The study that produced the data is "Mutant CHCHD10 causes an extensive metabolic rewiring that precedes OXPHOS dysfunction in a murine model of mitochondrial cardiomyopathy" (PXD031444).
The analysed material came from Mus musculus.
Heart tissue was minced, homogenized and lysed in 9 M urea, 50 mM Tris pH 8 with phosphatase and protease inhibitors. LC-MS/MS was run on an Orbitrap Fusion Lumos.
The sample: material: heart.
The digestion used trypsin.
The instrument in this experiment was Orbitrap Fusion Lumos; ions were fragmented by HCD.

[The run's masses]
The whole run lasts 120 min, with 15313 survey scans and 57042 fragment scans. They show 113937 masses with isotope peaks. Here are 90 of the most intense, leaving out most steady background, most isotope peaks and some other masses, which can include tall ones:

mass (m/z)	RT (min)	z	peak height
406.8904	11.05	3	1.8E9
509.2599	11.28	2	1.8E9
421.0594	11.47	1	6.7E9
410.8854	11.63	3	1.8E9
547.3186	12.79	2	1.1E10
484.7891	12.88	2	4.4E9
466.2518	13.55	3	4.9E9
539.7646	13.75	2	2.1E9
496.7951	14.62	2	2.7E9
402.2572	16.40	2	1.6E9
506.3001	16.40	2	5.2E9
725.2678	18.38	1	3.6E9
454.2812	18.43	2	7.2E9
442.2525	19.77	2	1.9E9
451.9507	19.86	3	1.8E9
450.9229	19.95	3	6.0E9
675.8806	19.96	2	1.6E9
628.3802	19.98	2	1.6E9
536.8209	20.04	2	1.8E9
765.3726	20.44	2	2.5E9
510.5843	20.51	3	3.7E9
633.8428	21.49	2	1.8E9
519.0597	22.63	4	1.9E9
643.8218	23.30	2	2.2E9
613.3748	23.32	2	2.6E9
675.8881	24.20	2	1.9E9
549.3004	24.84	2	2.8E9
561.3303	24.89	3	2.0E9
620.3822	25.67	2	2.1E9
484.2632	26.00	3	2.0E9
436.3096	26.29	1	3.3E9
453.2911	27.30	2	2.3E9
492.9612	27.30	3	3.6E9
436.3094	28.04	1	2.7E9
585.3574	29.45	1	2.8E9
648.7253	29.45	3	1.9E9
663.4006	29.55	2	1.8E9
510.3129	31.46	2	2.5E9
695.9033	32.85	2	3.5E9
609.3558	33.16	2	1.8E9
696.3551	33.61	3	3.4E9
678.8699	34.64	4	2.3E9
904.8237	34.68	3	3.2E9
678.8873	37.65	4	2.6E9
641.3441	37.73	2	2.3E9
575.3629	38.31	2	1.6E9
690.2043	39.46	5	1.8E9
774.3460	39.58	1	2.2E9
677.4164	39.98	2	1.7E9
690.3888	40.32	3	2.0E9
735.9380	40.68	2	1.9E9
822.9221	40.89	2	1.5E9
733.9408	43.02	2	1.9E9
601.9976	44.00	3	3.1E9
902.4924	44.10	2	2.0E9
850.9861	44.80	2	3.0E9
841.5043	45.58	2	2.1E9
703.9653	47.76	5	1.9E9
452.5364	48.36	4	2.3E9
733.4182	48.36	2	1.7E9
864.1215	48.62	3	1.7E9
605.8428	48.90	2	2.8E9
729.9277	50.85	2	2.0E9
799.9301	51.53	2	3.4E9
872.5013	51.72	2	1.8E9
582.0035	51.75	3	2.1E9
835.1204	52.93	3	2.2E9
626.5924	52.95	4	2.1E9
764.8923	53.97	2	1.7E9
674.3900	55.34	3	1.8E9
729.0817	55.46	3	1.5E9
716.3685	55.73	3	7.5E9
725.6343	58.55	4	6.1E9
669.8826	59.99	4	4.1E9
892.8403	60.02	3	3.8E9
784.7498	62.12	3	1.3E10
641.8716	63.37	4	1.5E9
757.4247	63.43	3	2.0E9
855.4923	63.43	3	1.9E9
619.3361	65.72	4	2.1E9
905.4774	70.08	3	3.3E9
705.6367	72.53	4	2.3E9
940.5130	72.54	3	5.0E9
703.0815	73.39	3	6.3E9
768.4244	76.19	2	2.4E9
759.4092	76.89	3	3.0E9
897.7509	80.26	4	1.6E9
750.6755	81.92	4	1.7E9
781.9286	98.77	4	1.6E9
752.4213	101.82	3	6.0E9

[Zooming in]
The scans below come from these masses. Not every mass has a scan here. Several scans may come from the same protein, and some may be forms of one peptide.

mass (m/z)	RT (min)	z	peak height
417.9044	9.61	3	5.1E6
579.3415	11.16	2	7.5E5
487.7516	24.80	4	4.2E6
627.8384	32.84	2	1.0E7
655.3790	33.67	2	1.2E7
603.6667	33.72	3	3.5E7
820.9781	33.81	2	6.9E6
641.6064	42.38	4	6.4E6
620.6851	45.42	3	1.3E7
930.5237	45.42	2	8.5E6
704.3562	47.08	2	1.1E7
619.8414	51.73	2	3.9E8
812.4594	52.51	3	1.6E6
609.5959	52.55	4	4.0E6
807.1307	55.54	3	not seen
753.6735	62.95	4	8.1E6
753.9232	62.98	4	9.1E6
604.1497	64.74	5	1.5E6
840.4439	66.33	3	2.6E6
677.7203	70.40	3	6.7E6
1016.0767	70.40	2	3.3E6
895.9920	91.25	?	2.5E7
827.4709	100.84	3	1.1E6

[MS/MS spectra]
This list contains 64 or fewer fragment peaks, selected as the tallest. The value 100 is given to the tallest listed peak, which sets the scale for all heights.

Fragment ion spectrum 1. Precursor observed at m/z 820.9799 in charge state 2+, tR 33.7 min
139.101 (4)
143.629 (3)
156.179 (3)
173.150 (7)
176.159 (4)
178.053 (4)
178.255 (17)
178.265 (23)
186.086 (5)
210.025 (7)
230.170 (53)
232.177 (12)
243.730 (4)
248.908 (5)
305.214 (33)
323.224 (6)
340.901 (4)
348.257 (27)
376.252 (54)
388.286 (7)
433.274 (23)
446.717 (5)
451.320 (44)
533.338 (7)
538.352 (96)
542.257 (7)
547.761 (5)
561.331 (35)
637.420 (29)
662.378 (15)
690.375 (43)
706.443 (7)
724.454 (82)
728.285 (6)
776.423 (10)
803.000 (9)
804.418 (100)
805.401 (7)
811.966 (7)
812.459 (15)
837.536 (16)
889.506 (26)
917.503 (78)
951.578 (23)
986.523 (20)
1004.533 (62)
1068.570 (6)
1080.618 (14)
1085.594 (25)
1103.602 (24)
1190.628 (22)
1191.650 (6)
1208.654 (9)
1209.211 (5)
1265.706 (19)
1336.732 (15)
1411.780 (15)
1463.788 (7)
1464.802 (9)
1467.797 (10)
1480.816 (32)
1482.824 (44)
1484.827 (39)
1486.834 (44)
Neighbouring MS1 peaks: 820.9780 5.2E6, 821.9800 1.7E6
Peak assignments: b5 at 804.418 | y2 at 538.352 | y4 at 724.454 | b6 at 917.503 | b7 at 1004.533 | b1 at 376.252 | y1 at 451.320 | b4 at 690.375 | b3 at 561.331 | intact tag at 305.214 | y3 at 637.420 | a1 at 348.257 | a6 at 889.506 | b8-H2O at 1085.594 | b8 at 1103.602 | b2 at 433.274 | y6 at 951.578 | b9 at 1190.628 | b7-H2O at 986.523 | y9 at 1265.706 | y5 at 837.536 | a4 at 662.378 | precursor-NH3^2 at 812.459 | y7 at 1080.618 | a5 at 776.423 | y4-H2O at 706.443 | precursor-H2O^2 at 811.966 | a3 at 533.338 | y8-NH3 at 1191.650 | int GQ at 186.086
Proposed sequence: [TMTpro]-AGQENISVSK[TMTpro] (very high)

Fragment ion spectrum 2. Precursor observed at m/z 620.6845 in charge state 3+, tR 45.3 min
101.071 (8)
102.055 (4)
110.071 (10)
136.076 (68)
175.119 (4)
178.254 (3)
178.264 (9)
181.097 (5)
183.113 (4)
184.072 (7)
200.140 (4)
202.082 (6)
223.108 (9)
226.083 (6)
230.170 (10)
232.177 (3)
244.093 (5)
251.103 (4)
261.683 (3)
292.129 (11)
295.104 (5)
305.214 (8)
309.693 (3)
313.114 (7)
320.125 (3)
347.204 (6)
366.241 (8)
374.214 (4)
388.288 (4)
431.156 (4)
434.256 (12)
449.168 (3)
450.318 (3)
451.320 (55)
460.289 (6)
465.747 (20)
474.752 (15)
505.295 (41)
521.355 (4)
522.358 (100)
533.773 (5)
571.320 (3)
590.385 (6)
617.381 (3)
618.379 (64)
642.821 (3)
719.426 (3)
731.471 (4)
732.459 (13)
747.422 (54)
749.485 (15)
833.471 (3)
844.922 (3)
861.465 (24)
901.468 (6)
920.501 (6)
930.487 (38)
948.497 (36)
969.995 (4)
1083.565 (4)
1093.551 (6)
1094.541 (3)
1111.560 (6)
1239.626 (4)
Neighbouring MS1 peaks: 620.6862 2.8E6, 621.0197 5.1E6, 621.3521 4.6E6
Peak assignments: y2 at 522.358 | Y immonium at 136.076 | b3 at 618.379 | y1 at 451.320 | b4 at 747.422 | b2 at 505.295 | b6-H2O at 930.487 | b6 at 948.497 | b5 at 861.465 | y4 at 749.485 | y4-NH3 at 732.459 | b1 at 434.256 | int YQ at 292.129 | int SY-CO at 223.108 | Q immonium at 101.071 | intact tag at 305.214 | int NS-H2O at 184.072 | b7 at 1111.560 | a6 at 920.501 | a3 at 590.385 | int EN-H2O at 226.083 | b7-H2O at 1093.551 | int NS at 202.082 | int EN at 244.093 | E immonium at 102.055 | int SY at 251.103 | a7 at 1083.565 | y4-H2O at 731.471 | b8 at 1239.626 | y2^2 at 261.683 | b7-NH3 at 1094.541 | a4 at 719.426 | a5 at 833.471
Proposed sequence: [TMTpro]-EAIENSYQVAK[TMTpro] (very high)

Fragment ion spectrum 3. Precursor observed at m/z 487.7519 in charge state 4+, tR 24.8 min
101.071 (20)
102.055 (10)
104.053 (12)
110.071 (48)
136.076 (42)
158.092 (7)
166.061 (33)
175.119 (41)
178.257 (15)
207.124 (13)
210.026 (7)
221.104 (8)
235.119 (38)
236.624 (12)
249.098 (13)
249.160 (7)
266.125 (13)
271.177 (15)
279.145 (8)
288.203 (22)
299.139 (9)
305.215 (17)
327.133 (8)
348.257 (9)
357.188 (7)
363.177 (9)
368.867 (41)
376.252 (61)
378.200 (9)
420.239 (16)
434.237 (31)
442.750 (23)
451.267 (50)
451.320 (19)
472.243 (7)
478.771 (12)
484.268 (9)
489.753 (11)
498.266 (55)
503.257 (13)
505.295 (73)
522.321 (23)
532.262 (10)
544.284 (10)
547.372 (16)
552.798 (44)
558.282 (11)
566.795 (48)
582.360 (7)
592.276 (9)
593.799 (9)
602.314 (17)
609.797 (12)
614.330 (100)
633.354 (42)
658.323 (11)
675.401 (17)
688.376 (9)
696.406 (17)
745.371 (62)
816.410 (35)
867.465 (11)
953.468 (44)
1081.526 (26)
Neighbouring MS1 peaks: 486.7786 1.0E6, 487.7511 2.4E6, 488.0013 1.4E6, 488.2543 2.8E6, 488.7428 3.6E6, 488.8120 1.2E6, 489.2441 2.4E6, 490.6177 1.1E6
Peak assignments: y4 at 614.330 | b2 at 505.295 | y5 at 745.371 | b1 at 376.252 | b6^2 at 498.266 | y3 at 451.267 | H immonium at 110.071 | b7^2 at 566.795 | y7 at 953.468 | b3 at 633.354 | Y immonium at 136.076 | y1 at 175.119 | int PH at 235.119 | y6 at 816.410 | b5^2 at 434.237 | y8 at 1081.526 | y2 at 288.203 | Q immonium at 101.071 | b8^2 at 602.314 | intact tag at 305.215 | y2-NH3 at 271.177 | int HQ at 266.125 | int PH-CO at 207.124 | y9^2 at 609.797 | M immonium at 104.053 | b7-NH3^2 at 558.282 | y10^2 at 658.323 | b6-NH3^2 at 489.753 | b5 at 867.465 | E immonium at 102.055 | int QPH at 363.177 | b8-NH3^2 at 593.799 | int YY-CO at 299.139 | a1 at 348.257 | b7^3 at 378.200 | int YY at 327.133 | y1-NH3 at 158.092
Proposed sequence: [TMTpro]-AEQPHQHAMYYLR (very high)

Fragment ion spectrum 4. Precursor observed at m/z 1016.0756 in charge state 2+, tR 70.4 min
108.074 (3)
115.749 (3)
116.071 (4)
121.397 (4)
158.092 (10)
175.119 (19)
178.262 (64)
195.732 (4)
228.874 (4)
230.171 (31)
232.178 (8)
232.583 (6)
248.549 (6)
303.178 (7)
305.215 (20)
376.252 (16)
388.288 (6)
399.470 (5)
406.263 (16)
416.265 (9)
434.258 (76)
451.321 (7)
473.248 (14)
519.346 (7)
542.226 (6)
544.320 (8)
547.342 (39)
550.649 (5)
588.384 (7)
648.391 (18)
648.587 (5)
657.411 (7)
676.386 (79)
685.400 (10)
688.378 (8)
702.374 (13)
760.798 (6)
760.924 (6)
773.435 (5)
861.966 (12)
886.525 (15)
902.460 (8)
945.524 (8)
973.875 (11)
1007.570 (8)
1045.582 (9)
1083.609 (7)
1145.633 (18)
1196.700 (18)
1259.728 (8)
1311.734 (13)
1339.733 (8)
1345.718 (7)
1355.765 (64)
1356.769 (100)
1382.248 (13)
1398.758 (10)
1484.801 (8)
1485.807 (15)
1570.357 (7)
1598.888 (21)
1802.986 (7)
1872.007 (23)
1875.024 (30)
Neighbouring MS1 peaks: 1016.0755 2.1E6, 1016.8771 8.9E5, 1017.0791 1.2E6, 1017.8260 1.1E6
Peak assignments: y13+i at 1356.769 | b3 at 676.386 | b1 at 434.258 | y13 at 1355.765 | b2 at 547.342 | intact tag at 305.215 | y1 at 175.119 | a3 at 648.391 | y11 at 1145.633 | a1 at 406.263 | b5 at 886.525 | y1-NH3 at 158.092 | y4 at 416.265 | precursor-NH3^2 at 1007.570 | y5 at 544.320 | y14 at 1484.801 | y6 at 657.411 | a2 at 519.346 | y3 at 303.178 | b4 at 773.435
Proposed sequence: [TMTpro]-ELEPITTSQALQIAGR (very high)

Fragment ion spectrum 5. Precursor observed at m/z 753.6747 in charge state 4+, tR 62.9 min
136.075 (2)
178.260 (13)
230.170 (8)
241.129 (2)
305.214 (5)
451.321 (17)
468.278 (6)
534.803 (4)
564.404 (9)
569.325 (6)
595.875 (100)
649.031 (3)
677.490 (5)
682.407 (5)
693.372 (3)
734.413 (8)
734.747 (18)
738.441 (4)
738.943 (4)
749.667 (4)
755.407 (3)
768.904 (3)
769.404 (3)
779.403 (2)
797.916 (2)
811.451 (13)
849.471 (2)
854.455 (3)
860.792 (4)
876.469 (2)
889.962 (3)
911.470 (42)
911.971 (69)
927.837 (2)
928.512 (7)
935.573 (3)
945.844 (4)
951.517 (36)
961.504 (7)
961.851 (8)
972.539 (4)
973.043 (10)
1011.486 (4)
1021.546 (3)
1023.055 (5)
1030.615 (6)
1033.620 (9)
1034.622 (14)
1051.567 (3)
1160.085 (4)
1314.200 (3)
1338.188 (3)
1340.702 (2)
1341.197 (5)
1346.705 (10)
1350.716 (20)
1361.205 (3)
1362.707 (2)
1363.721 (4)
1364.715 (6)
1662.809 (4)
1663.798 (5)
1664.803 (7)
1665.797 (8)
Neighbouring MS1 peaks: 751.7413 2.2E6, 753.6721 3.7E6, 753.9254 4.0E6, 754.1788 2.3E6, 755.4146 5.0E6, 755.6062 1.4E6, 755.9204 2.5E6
Peak assignments: y7^2 at 595.875 | b13^2+i at 911.971 | b13^2 at 911.470 | y16^3+i at 734.747 | y1 at 451.321 | b4 at 811.451 | y2 at 564.404 | y16^3 at 734.413 | b1 at 468.278 | b2 at 569.325 | y3 at 677.490 | b3 at 682.407 | intact tag at 305.214 | b6^2 at 534.803 | y10^2+i at 738.943 | y14^2 at 972.539 | y10^2 at 738.441 | b10^2+i at 769.404 | y5 at 935.573 | b10^2 at 768.904 | b6-NH3 at 1051.567 | b19^3 at 854.455 | Y immonium at 136.075
Proposed sequence: [TMTpro]-YTLETRPNQEGIDVREELLK[TMTpro] (very high)

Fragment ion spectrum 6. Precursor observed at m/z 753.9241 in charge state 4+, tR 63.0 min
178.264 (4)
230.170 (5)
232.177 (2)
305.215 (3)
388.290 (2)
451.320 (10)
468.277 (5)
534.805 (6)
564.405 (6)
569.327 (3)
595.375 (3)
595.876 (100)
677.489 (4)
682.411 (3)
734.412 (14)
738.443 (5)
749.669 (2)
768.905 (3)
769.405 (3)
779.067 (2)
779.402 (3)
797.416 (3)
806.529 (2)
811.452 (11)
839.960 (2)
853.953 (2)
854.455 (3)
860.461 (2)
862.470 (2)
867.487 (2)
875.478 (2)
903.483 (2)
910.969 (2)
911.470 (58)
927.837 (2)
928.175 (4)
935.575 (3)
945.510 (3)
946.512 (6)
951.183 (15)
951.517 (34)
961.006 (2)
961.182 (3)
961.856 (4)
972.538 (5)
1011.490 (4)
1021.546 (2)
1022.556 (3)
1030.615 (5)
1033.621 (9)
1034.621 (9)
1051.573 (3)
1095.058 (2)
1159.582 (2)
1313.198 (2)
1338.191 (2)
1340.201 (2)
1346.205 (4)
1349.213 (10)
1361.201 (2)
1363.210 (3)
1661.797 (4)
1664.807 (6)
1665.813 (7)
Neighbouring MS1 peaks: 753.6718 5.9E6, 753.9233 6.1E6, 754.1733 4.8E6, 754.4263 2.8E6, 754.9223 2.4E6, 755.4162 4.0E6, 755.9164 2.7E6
Peak assignments: y7^2 at 595.876 | b13^2 at 911.470 | y16^3 at 734.412 | b4 at 811.452 | y1 at 451.320 | y2 at 564.405 | b6^2 at 534.805 | y10^2 at 738.443 | y14^2 at 972.538 | b1 at 468.277 | y3 at 677.489 | b10^2+i at 769.405 | b17^3+i at 779.402 | b2 at 569.327 | b10^2 at 768.905 | b11^2 at 797.416 | intact tag at 305.215 | b3 at 682.411 | b19^3 at 854.455 | y5 at 935.575 | b6-NH3 at 1051.573 | b17-NH3^2 at 1159.582 | b12^2 at 853.953 | y4 at 806.529 | b14^2 at 961.006 | b17^3 at 779.067 | b16-NH3^2 at 1095.058
Proposed sequence: [TMTpro]-YTLETRPNQEGIDVREELLK[TMTpro] picked at isotope +1 (very high)

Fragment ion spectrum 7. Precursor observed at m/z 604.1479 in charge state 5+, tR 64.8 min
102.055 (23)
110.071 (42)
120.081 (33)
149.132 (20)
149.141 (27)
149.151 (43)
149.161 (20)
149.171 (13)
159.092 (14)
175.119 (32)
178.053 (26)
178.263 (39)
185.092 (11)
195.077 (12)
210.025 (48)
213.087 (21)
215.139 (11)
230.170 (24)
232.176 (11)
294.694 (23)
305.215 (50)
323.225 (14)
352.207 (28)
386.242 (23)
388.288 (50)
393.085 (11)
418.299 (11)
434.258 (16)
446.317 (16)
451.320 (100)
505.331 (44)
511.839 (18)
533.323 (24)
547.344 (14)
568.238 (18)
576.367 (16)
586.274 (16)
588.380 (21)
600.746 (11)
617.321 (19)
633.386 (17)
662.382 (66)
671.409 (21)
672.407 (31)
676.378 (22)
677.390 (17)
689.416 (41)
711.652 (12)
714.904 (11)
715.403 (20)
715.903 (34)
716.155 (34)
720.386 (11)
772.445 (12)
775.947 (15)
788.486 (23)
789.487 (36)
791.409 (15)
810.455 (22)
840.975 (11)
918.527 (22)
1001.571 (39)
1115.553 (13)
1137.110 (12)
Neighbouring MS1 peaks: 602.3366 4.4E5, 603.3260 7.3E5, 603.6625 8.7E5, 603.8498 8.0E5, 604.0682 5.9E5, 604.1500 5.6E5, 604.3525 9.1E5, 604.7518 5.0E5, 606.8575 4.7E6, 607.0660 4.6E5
Peak assignments: y1 at 451.320 | intact tag at 305.215 | H immonium at 110.071 | y3^2 at 352.207 | E immonium at 102.055 | y2^2 at 294.694 | b13^3 at 810.455 | y2 at 588.380 | b8^3 at 633.386 | b1 at 434.258 | b4 at 791.409 | b2 at 547.344 | precursor-NH3^5 at 600.746 | y9^2 at 840.975
Proposed sequence: [TMTpro]-ELDELK[TMTpro]K[TMTpro]EVAMDDHK[TMTpro] (very high)

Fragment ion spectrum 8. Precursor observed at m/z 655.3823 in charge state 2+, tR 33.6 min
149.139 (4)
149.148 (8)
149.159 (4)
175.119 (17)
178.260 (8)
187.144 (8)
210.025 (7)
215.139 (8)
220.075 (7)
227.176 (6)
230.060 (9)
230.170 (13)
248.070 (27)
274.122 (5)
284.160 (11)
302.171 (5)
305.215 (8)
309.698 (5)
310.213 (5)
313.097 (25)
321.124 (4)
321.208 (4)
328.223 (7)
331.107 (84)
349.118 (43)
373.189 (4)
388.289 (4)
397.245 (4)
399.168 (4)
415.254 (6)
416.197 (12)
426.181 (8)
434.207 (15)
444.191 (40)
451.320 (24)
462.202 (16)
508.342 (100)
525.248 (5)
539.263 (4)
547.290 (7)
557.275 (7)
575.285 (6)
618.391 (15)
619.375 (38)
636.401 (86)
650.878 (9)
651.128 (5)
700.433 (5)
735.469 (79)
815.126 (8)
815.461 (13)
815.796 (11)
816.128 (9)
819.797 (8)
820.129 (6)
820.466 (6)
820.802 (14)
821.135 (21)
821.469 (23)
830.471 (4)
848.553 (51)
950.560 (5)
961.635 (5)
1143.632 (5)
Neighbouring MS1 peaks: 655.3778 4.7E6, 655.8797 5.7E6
Peak assignments: y2 at 508.342 | y3 at 636.401 | b3-H2O at 331.107 | y4 at 735.469 | y5 at 848.553 | b3 at 349.118 | b4-H2O at 444.191 | y3-NH3 at 619.375 | b2 at 248.070 | y1 at 451.320 | b4 at 462.202 | y3-H2O at 618.391 | a4 at 434.207 | int STI-H2O at 284.160 | b2-H2O at 230.060 | int TI at 215.139 | int TI-CO at 187.144 | intact tag at 305.215 | a2 at 220.075 | a5 at 547.290 | int TIL at 328.223 | b5-H2O at 557.275 | int IL at 227.176 | b5 at 575.285 | int STIL at 415.254 | y6 at 961.635 | int TIL-H2O at 310.213 | int STI at 302.171 | a3 at 321.124
Proposed sequence: C[Carbamidomethyl]STILVQGK[TMTpro] (high)

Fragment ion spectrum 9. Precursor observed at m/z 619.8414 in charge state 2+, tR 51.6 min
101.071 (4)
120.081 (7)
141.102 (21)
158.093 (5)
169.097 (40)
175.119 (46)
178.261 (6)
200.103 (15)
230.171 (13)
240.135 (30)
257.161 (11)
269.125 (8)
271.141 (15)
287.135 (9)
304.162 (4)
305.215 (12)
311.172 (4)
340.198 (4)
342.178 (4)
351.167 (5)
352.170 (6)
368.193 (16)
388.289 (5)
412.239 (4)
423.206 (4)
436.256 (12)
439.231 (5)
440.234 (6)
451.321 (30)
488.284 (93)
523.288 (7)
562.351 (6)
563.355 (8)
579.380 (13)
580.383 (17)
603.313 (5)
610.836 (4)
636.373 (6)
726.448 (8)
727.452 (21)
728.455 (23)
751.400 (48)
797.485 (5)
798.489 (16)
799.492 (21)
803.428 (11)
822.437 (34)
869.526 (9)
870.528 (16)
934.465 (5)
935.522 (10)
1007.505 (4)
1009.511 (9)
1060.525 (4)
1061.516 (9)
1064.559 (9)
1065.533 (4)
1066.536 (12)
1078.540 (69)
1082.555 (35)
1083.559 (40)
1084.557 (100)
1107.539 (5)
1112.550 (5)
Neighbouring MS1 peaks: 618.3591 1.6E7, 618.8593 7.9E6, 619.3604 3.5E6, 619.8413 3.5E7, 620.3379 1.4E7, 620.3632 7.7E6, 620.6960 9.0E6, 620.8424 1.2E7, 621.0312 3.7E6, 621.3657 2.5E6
Peak assignments: y4 at 488.284 | b4 at 751.400 | y1 at 175.119 | b5 at 822.437 | b1 at 436.256 | intact tag at 305.215 | y7 at 803.428 | b6 at 935.522 | y2-NH3 at 287.135 | b7 at 1064.559 | b2 at 523.288 | b3 at 636.373 | y1-NH3 at 158.093 | y5 at 603.313 | y2 at 304.162 | precursor-H2O^2 at 610.836
Proposed sequence: [TMTpro]-MSLDAIER (very high)

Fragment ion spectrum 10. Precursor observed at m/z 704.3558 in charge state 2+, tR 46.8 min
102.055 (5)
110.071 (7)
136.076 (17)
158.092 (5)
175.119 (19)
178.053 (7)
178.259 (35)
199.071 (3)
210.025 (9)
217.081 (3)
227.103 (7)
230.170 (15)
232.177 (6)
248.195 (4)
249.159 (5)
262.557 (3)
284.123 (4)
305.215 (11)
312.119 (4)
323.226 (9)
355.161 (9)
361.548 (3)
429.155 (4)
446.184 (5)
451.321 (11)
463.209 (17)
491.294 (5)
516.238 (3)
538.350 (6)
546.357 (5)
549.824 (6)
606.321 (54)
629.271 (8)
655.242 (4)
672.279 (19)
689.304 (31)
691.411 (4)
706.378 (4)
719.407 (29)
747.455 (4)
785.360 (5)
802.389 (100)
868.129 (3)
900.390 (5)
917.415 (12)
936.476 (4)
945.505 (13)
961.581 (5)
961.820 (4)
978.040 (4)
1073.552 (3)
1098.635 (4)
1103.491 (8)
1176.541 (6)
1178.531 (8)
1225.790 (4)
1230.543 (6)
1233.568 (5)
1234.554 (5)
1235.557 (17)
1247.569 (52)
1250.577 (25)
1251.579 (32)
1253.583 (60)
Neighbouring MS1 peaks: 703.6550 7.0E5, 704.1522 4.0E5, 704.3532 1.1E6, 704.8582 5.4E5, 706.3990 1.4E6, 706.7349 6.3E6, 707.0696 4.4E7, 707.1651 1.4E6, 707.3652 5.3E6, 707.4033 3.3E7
Peak assignments: y6 at 802.389 | b2 at 606.321 | y5 at 689.304 | b3 at 719.407 | y5-NH3 at 672.279 | y1 at 175.119 | y3 at 463.209 | b5 at 945.505 | y7 at 917.415 | intact tag at 305.215 | int PEQ at 355.161 | int PE at 227.103 | y6-NH3 at 785.360 | y1-NH3 at 158.092 | E immonium at 102.055 | y7-NH3 at 900.390 | y3-NH3 at 446.184 | b1 at 491.294 | a3 at 691.411 | b6 at 1073.552
Proposed sequence: [TMTpro]-WDIPEQC[Carbamidomethyl]R (very high)

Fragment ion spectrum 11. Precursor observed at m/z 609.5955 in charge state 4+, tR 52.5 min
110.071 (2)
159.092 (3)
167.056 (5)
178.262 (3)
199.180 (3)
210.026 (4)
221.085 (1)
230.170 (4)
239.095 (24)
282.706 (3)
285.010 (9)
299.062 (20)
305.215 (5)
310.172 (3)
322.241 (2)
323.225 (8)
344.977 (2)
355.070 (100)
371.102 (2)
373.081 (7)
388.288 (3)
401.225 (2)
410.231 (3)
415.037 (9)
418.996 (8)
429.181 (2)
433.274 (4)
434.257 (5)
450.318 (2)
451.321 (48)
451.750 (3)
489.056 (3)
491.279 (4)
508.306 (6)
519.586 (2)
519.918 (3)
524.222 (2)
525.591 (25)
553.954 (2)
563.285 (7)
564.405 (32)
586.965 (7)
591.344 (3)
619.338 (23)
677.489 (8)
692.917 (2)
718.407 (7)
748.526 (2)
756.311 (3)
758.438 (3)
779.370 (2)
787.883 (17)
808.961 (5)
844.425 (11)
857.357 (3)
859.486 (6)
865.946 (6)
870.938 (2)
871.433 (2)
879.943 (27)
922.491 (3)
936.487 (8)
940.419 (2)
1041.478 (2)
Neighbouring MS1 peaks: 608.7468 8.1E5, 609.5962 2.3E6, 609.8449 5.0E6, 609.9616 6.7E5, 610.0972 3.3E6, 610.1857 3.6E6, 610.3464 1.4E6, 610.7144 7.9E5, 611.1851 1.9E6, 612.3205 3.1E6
Peak assignments: y1 at 451.321 | y2 at 564.405 | b13^2 at 879.943 | b11^3 at 525.591 | b3 at 619.338 | b11^2 at 787.883 | b12^2 at 844.425 | y3 at 677.489 | b14^2 at 936.487 | b4 at 718.407 | b12^3 at 563.285 | b13^3 at 586.965 | y12^2 at 859.486 | b1 at 434.257 | y11^2 at 808.961 | intact tag at 305.215 | b2 at 491.279 | a3 at 591.344 | y10^2 at 758.438 | y2^2 at 282.706 | b11-NH3^2 at 779.370 | b13-NH3^2 at 871.433 | y9^2 at 692.917 | int HRDD at 524.222 | y4 at 748.526 | H immonium at 110.071 | b13-H2O^2 at 870.938
Proposed sequence: [TMTpro]-EGQVTTMHRDDLALLK[TMTpro] (very high)

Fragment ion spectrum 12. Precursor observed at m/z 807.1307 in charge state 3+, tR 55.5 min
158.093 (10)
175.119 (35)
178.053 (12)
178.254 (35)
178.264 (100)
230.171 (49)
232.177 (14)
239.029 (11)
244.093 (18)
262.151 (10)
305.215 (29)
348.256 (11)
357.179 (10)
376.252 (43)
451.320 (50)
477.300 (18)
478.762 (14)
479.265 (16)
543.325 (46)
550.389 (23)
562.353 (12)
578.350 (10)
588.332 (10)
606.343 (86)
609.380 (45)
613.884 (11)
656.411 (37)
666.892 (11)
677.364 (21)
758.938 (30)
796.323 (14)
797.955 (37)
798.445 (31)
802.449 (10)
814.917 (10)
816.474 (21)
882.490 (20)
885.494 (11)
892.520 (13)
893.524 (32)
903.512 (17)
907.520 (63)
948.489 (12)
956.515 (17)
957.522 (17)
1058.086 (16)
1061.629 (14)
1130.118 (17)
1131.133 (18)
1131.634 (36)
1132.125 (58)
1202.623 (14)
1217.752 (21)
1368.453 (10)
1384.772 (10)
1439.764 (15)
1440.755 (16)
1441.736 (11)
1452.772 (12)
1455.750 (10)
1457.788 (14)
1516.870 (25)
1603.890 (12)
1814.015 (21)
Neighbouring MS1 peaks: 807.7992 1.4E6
Peak assignments: b3 at 606.343 | y14^2 at 907.520 | y5 at 543.325 | y8^2 at 609.380 | b1 at 376.252 | y6 at 656.411 | y1 at 175.119 | y11^2 at 758.938 | intact tag at 305.215 | y11 at 1516.870 | b5 at 816.474 | y14 at 1814.015 | y8 at 1217.752 | b11^2 at 882.490 | b2 at 477.300 | b6 at 903.512 | b9 at 1202.623 | y12 at 1603.890 | int K[TMTpro]E at 562.353 | a1 at 348.256 | y9^2 at 666.892 | b6-H2O at 885.494 | y2 at 262.151 | a3 at 578.350 | y12^2 at 802.449 | y1-NH3 at 158.093 | b3-H2O at 588.332
Proposed sequence: [TMTpro]-ATEPLSPSDK[TMTpro]ELPLASR (very high)

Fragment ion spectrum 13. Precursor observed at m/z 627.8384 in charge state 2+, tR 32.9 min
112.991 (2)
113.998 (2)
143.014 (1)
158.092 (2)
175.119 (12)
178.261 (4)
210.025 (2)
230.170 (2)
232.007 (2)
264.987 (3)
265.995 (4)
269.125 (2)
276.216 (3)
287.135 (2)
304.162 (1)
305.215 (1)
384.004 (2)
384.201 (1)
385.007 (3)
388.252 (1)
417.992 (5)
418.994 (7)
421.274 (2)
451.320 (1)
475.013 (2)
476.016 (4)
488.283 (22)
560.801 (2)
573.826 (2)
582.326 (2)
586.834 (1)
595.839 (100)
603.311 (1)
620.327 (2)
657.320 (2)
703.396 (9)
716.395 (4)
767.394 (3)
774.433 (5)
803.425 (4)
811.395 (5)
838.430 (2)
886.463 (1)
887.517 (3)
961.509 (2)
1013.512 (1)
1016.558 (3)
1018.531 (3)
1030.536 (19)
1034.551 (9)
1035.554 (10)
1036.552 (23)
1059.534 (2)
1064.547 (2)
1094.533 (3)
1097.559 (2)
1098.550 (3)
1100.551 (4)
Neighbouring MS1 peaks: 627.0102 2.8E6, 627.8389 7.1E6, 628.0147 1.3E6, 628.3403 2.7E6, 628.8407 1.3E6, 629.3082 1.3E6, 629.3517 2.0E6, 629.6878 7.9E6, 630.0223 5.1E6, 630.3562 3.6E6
Against scan 9, this peptide measures about 15.99 Da heavier. Recurring here: that scan's y1, y2, y4, y5 and y7. Shifted by that mass: that scan's b4 to 767.394, b5 to 838.430.
Peak assignments: precursor-CH4SO^2 at 595.839 | y4 at 488.283 | y1 at 175.119 | b4-CH4SO at 703.396 | b5-CH4SO at 774.433 | y6 at 716.395 | y7 at 803.425 | b7-CH4SO at 1016.558 | b4 at 767.394 | b6-CH4SO at 887.517 | b5 at 838.430 | y2-NH3 at 287.135 | y1-NH3 at 158.092 | intact tag at 305.215 | y2 at 304.162 | y5 at 603.311
Proposed sequence: [TMTpro]-M[Oxidation]SLDAIER (very high)

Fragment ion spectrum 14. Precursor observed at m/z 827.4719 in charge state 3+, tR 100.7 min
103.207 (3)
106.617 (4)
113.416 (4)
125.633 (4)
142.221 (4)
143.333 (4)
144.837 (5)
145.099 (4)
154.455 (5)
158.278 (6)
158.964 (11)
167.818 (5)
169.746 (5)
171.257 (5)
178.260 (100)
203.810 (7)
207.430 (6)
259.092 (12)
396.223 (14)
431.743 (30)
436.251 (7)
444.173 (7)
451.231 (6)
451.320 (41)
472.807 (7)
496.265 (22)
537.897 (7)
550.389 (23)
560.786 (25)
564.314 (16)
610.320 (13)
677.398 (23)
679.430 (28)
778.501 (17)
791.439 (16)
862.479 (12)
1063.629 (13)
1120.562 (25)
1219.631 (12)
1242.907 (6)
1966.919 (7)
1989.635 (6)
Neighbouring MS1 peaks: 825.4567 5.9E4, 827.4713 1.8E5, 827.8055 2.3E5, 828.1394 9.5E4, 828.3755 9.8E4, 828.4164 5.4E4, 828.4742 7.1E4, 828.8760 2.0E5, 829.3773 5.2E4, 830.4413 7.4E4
Peak assignments: y1 at 451.320 | y3 at 679.430 | b7 at 1120.562 | b3 at 677.398 | y2 at 550.389 | y4 at 778.501 | b2 at 564.314 | b4 at 791.439 | y7 at 1063.629 | b5 at 862.479 | int EE at 259.092 | b8 at 1219.631 | b1 at 436.251 | int NAEE at 444.173
Proposed sequence: [TMTpro]-MQINAEEVVVGDLVEVK[TMTpro] (very high)

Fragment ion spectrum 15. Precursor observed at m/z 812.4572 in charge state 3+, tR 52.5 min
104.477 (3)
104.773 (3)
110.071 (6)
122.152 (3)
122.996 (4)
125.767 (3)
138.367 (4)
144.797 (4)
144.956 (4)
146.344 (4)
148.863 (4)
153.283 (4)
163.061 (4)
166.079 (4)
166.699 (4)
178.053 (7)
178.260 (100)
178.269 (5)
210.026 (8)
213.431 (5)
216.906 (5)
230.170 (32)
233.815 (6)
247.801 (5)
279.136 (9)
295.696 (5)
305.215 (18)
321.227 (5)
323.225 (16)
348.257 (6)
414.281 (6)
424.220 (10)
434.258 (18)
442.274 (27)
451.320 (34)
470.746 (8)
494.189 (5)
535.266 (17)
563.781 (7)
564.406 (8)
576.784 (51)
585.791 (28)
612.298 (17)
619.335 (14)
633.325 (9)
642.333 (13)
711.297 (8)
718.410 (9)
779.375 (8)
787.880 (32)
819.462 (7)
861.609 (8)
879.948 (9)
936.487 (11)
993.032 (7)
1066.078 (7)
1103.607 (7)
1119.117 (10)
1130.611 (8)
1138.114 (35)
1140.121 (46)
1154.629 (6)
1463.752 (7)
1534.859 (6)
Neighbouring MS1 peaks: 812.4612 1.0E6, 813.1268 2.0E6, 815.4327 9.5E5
The same neutral mass as scan 11, in a different charge state and at about the same time. The peaks in common include scan 11's b1, b3, b4, b11^2, b13^2, b14^2, y1 and y2.
Peak assignments: y1 at 451.320 | b11^2 at 787.880 | b8-H2O^2 at 585.791 | b1 at 434.258 | intact tag at 305.215 | b3 at 619.335 | b14^2 at 936.487 | b4 at 718.410 | b13^2 at 879.948 | y5 at 861.609 | b11-NH3^2 at 779.375 | y2 at 564.406 | b15^2 at 993.032 | b5 at 819.462 | H immonium at 110.071
Proposed sequence: [TMTpro]-EGQVTTMHRDDLALLK[TMTpro] (very high)

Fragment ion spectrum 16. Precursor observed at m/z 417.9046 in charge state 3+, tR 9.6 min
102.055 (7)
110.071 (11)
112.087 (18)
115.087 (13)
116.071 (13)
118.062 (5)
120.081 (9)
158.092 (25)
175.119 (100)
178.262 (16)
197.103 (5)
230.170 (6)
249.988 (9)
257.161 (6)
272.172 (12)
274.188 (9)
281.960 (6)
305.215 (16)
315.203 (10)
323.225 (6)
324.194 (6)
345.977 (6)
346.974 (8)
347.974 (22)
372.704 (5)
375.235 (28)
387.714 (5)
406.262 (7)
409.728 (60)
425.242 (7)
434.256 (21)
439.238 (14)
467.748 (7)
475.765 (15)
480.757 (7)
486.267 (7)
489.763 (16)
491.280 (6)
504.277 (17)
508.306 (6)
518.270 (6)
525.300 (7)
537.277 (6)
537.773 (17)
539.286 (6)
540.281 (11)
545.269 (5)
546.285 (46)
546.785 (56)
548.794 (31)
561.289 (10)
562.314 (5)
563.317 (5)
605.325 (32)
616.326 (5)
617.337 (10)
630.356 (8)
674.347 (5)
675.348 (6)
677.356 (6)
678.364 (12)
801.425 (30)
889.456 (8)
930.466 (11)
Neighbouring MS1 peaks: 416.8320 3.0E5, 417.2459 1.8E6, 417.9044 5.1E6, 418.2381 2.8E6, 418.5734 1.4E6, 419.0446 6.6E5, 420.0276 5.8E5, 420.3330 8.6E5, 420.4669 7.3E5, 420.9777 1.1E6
Peak assignments: y1 at 175.119 | y7^2 at 409.728 | y5 at 605.325 | y7-NH3 at 801.425 | y3 at 375.235 | y1-NH3 at 158.092 | b1 at 434.256 | R-NH3 immonium at 112.087 | y4 at 504.277 | b6^2 at 489.763 | intact tag at 305.215 | b5^2 at 439.238 | y2 at 274.188 | b3-NH3 at 630.356 | y4-H2O at 486.267 | b6-H2O^2 at 480.757 | a1 at 406.262 | E immonium at 102.055 | y2-NH3 at 257.161 | b2 at 491.280 | b3^2 at 324.194 | y6-NH3^2 at 372.704
Proposed sequence: [TMTpro]-EGRTETVR (very high)

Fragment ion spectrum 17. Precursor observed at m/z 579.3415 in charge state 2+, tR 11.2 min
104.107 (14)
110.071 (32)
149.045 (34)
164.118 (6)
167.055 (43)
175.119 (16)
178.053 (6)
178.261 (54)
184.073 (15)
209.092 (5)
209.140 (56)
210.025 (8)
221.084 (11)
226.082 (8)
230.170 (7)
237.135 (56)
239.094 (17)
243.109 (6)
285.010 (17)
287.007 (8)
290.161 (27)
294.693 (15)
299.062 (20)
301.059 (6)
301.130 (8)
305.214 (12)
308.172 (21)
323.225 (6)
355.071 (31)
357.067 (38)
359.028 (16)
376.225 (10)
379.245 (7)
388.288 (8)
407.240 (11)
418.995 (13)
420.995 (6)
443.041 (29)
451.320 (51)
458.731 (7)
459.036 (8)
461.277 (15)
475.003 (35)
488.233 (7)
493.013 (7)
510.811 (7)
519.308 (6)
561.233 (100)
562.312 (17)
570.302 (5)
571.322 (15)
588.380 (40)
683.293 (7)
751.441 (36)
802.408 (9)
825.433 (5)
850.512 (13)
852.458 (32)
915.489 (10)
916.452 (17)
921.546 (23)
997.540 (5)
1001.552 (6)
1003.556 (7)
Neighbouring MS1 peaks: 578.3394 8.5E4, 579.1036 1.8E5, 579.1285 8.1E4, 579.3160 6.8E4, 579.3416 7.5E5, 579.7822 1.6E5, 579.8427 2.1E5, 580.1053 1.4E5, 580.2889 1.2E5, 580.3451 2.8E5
Peak assignments: a2 at 209.140 | b2 at 237.135 | y1 at 451.320 | y2 at 588.380 | y3 at 751.441 | H immonium at 110.071 | b3-H2O at 290.161 | y5 at 921.546 | b3 at 308.172 | y5^2 at 461.277 | y4 at 850.512 | intact tag at 305.214 | b4 at 407.240 | a4 at 379.245 | y6^2 at 510.811 | b5 at 570.302
Proposed sequence: HVAVYHK[TMTpro] (very high)

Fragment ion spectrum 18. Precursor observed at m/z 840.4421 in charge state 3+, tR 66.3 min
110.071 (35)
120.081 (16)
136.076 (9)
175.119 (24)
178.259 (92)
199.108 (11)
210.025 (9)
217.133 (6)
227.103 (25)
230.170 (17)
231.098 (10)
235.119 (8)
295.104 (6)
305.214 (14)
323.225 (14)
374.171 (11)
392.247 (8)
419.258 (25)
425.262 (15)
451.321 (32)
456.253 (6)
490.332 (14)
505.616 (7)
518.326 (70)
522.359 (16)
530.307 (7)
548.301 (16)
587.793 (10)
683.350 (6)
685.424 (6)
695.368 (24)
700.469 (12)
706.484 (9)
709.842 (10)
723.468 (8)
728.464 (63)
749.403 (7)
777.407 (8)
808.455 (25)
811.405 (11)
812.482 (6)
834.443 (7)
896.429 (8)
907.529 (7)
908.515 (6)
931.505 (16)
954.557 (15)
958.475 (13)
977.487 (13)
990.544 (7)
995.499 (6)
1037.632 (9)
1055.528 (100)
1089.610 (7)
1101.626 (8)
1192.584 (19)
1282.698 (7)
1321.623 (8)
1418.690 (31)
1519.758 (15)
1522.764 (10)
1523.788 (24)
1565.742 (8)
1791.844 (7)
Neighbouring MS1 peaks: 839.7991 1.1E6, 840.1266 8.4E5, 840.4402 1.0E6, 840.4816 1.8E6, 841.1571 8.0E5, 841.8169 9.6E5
Peak assignments: y8 at 1055.528 | b2 at 518.326 | b4 at 728.464 | H immonium at 110.071 | y11 at 1418.690 | int PE at 227.103 | b1 at 419.258 | y1 at 175.119 | y9 at 1192.584 | F immonium at 120.081 | b6 at 954.557 | y3 at 425.262 | intact tag at 305.214 | a2 at 490.332 | y7 at 958.475 | a4 at 700.469 | int PE-CO at 199.108 | y6 at 811.405 | int PEF at 374.171 | y9-H2O^2 at 587.793 | y11^2 at 709.842 | b7 at 1101.626 | y14^2 at 896.429 | y10 at 1321.623 | int HP at 235.119 | y12 at 1565.742 | y14 at 1791.844 | precursor-H2O^3 at 834.443 | y5 at 683.350
Proposed sequence: [TMTpro]-NVPLPEFPEHPFQEEHLR (very high)

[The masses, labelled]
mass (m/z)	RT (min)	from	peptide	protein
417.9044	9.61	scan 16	[TMTpro]-EGRTETVR	Cpt1b (or a close relative)
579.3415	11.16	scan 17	HVAVYHK[TMTpro]	Cpt1b
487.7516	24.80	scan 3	[TMTpro]-AEQPHQHAMYYLR	Ide
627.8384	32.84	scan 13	[TMTpro]-M[Oxidation]SLDAIER	Cpt1b
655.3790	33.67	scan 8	C[Carbamidomethyl]STILVQGK[TMTpro]	Atp1a2
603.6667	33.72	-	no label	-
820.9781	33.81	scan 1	[TMTpro]-AGQENISVSK[TMTpro]	Atp1a2
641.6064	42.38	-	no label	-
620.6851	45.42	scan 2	[TMTpro]-EAIENSYQVAK[TMTpro]	Cpt1b
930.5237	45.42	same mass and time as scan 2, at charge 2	[TMTpro]-EAIENSYQVAK[TMTpro]	Cpt1b
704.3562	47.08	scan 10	[TMTpro]-WDIPEQC[Carbamidomethyl]R	Cpt1b
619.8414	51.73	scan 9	[TMTpro]-MSLDAIER	Cpt1b
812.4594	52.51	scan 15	[TMTpro]-EGQVTTMHRDDLALLK[TMTpro]	Supv3l1
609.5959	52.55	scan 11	[TMTpro]-EGQVTTMHRDDLALLK[TMTpro]	Supv3l1
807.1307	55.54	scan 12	[TMTpro]-ATEPLSPSDK[TMTpro]ELPLASR	Supv3l1
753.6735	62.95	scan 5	[TMTpro]-YTLETRPNQEGIDVREELLK[TMTpro]	Ide
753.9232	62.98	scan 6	[TMTpro]-YTLETRPNQEGIDVREELLK[TMTpro] picked at isotope +1	Ide
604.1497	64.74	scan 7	[TMTpro]-ELDELK[TMTpro]K[TMTpro]EVAMDDHK[TMTpro]	Atp1a2
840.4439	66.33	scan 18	[TMTpro]-NVPLPEFPEHPFQEEHLR	Ide
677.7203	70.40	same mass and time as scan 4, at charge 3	[TMTpro]-ELEPITTSQALQIAGR	Supv3l1
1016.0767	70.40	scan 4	[TMTpro]-ELEPITTSQALQIAGR	Supv3l1
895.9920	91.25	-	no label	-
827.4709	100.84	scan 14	[TMTpro]-MQINAEEVVVGDLVEVK[TMTpro]	Atp1a2

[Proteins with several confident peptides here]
- Scans 1, 7, 8 and 14: 4 peptides of Sodium/potassium-transporting ATPase subunit alpha-2 (Atp1a2, Q6PIE5). These scans cover residues 29-43, 176-192, 433-442 and 515-523 of its 1020 residues.
- Scans 2, 9, 10, 13, 16 and 17: 5 peptides of Carnitine O-palmitoyltransferase 1, muscle isoform (Cpt1b, Q924X2). These scans cover residues 334-340, 407-414, 520-538 and 599-606 of its 772 residues. 1 of the peptides could also come from a close relative.
- Scans 3, 5, 6 and 18: 3 peptides of Insulin-degrading enzyme (Ide, Q9JHR7). These scans cover residues 224-243, 282-299 and 675-687 of its 1019 residues.
- Scans 4, 11, 12 and 15: 3 peptides of ATP-dependent RNA helicase SUPV3L1, mitochondrial (Supv3l1, Q80YD1). These scans cover residues 455-470, 480-495 and 720-736 of its 779 residues.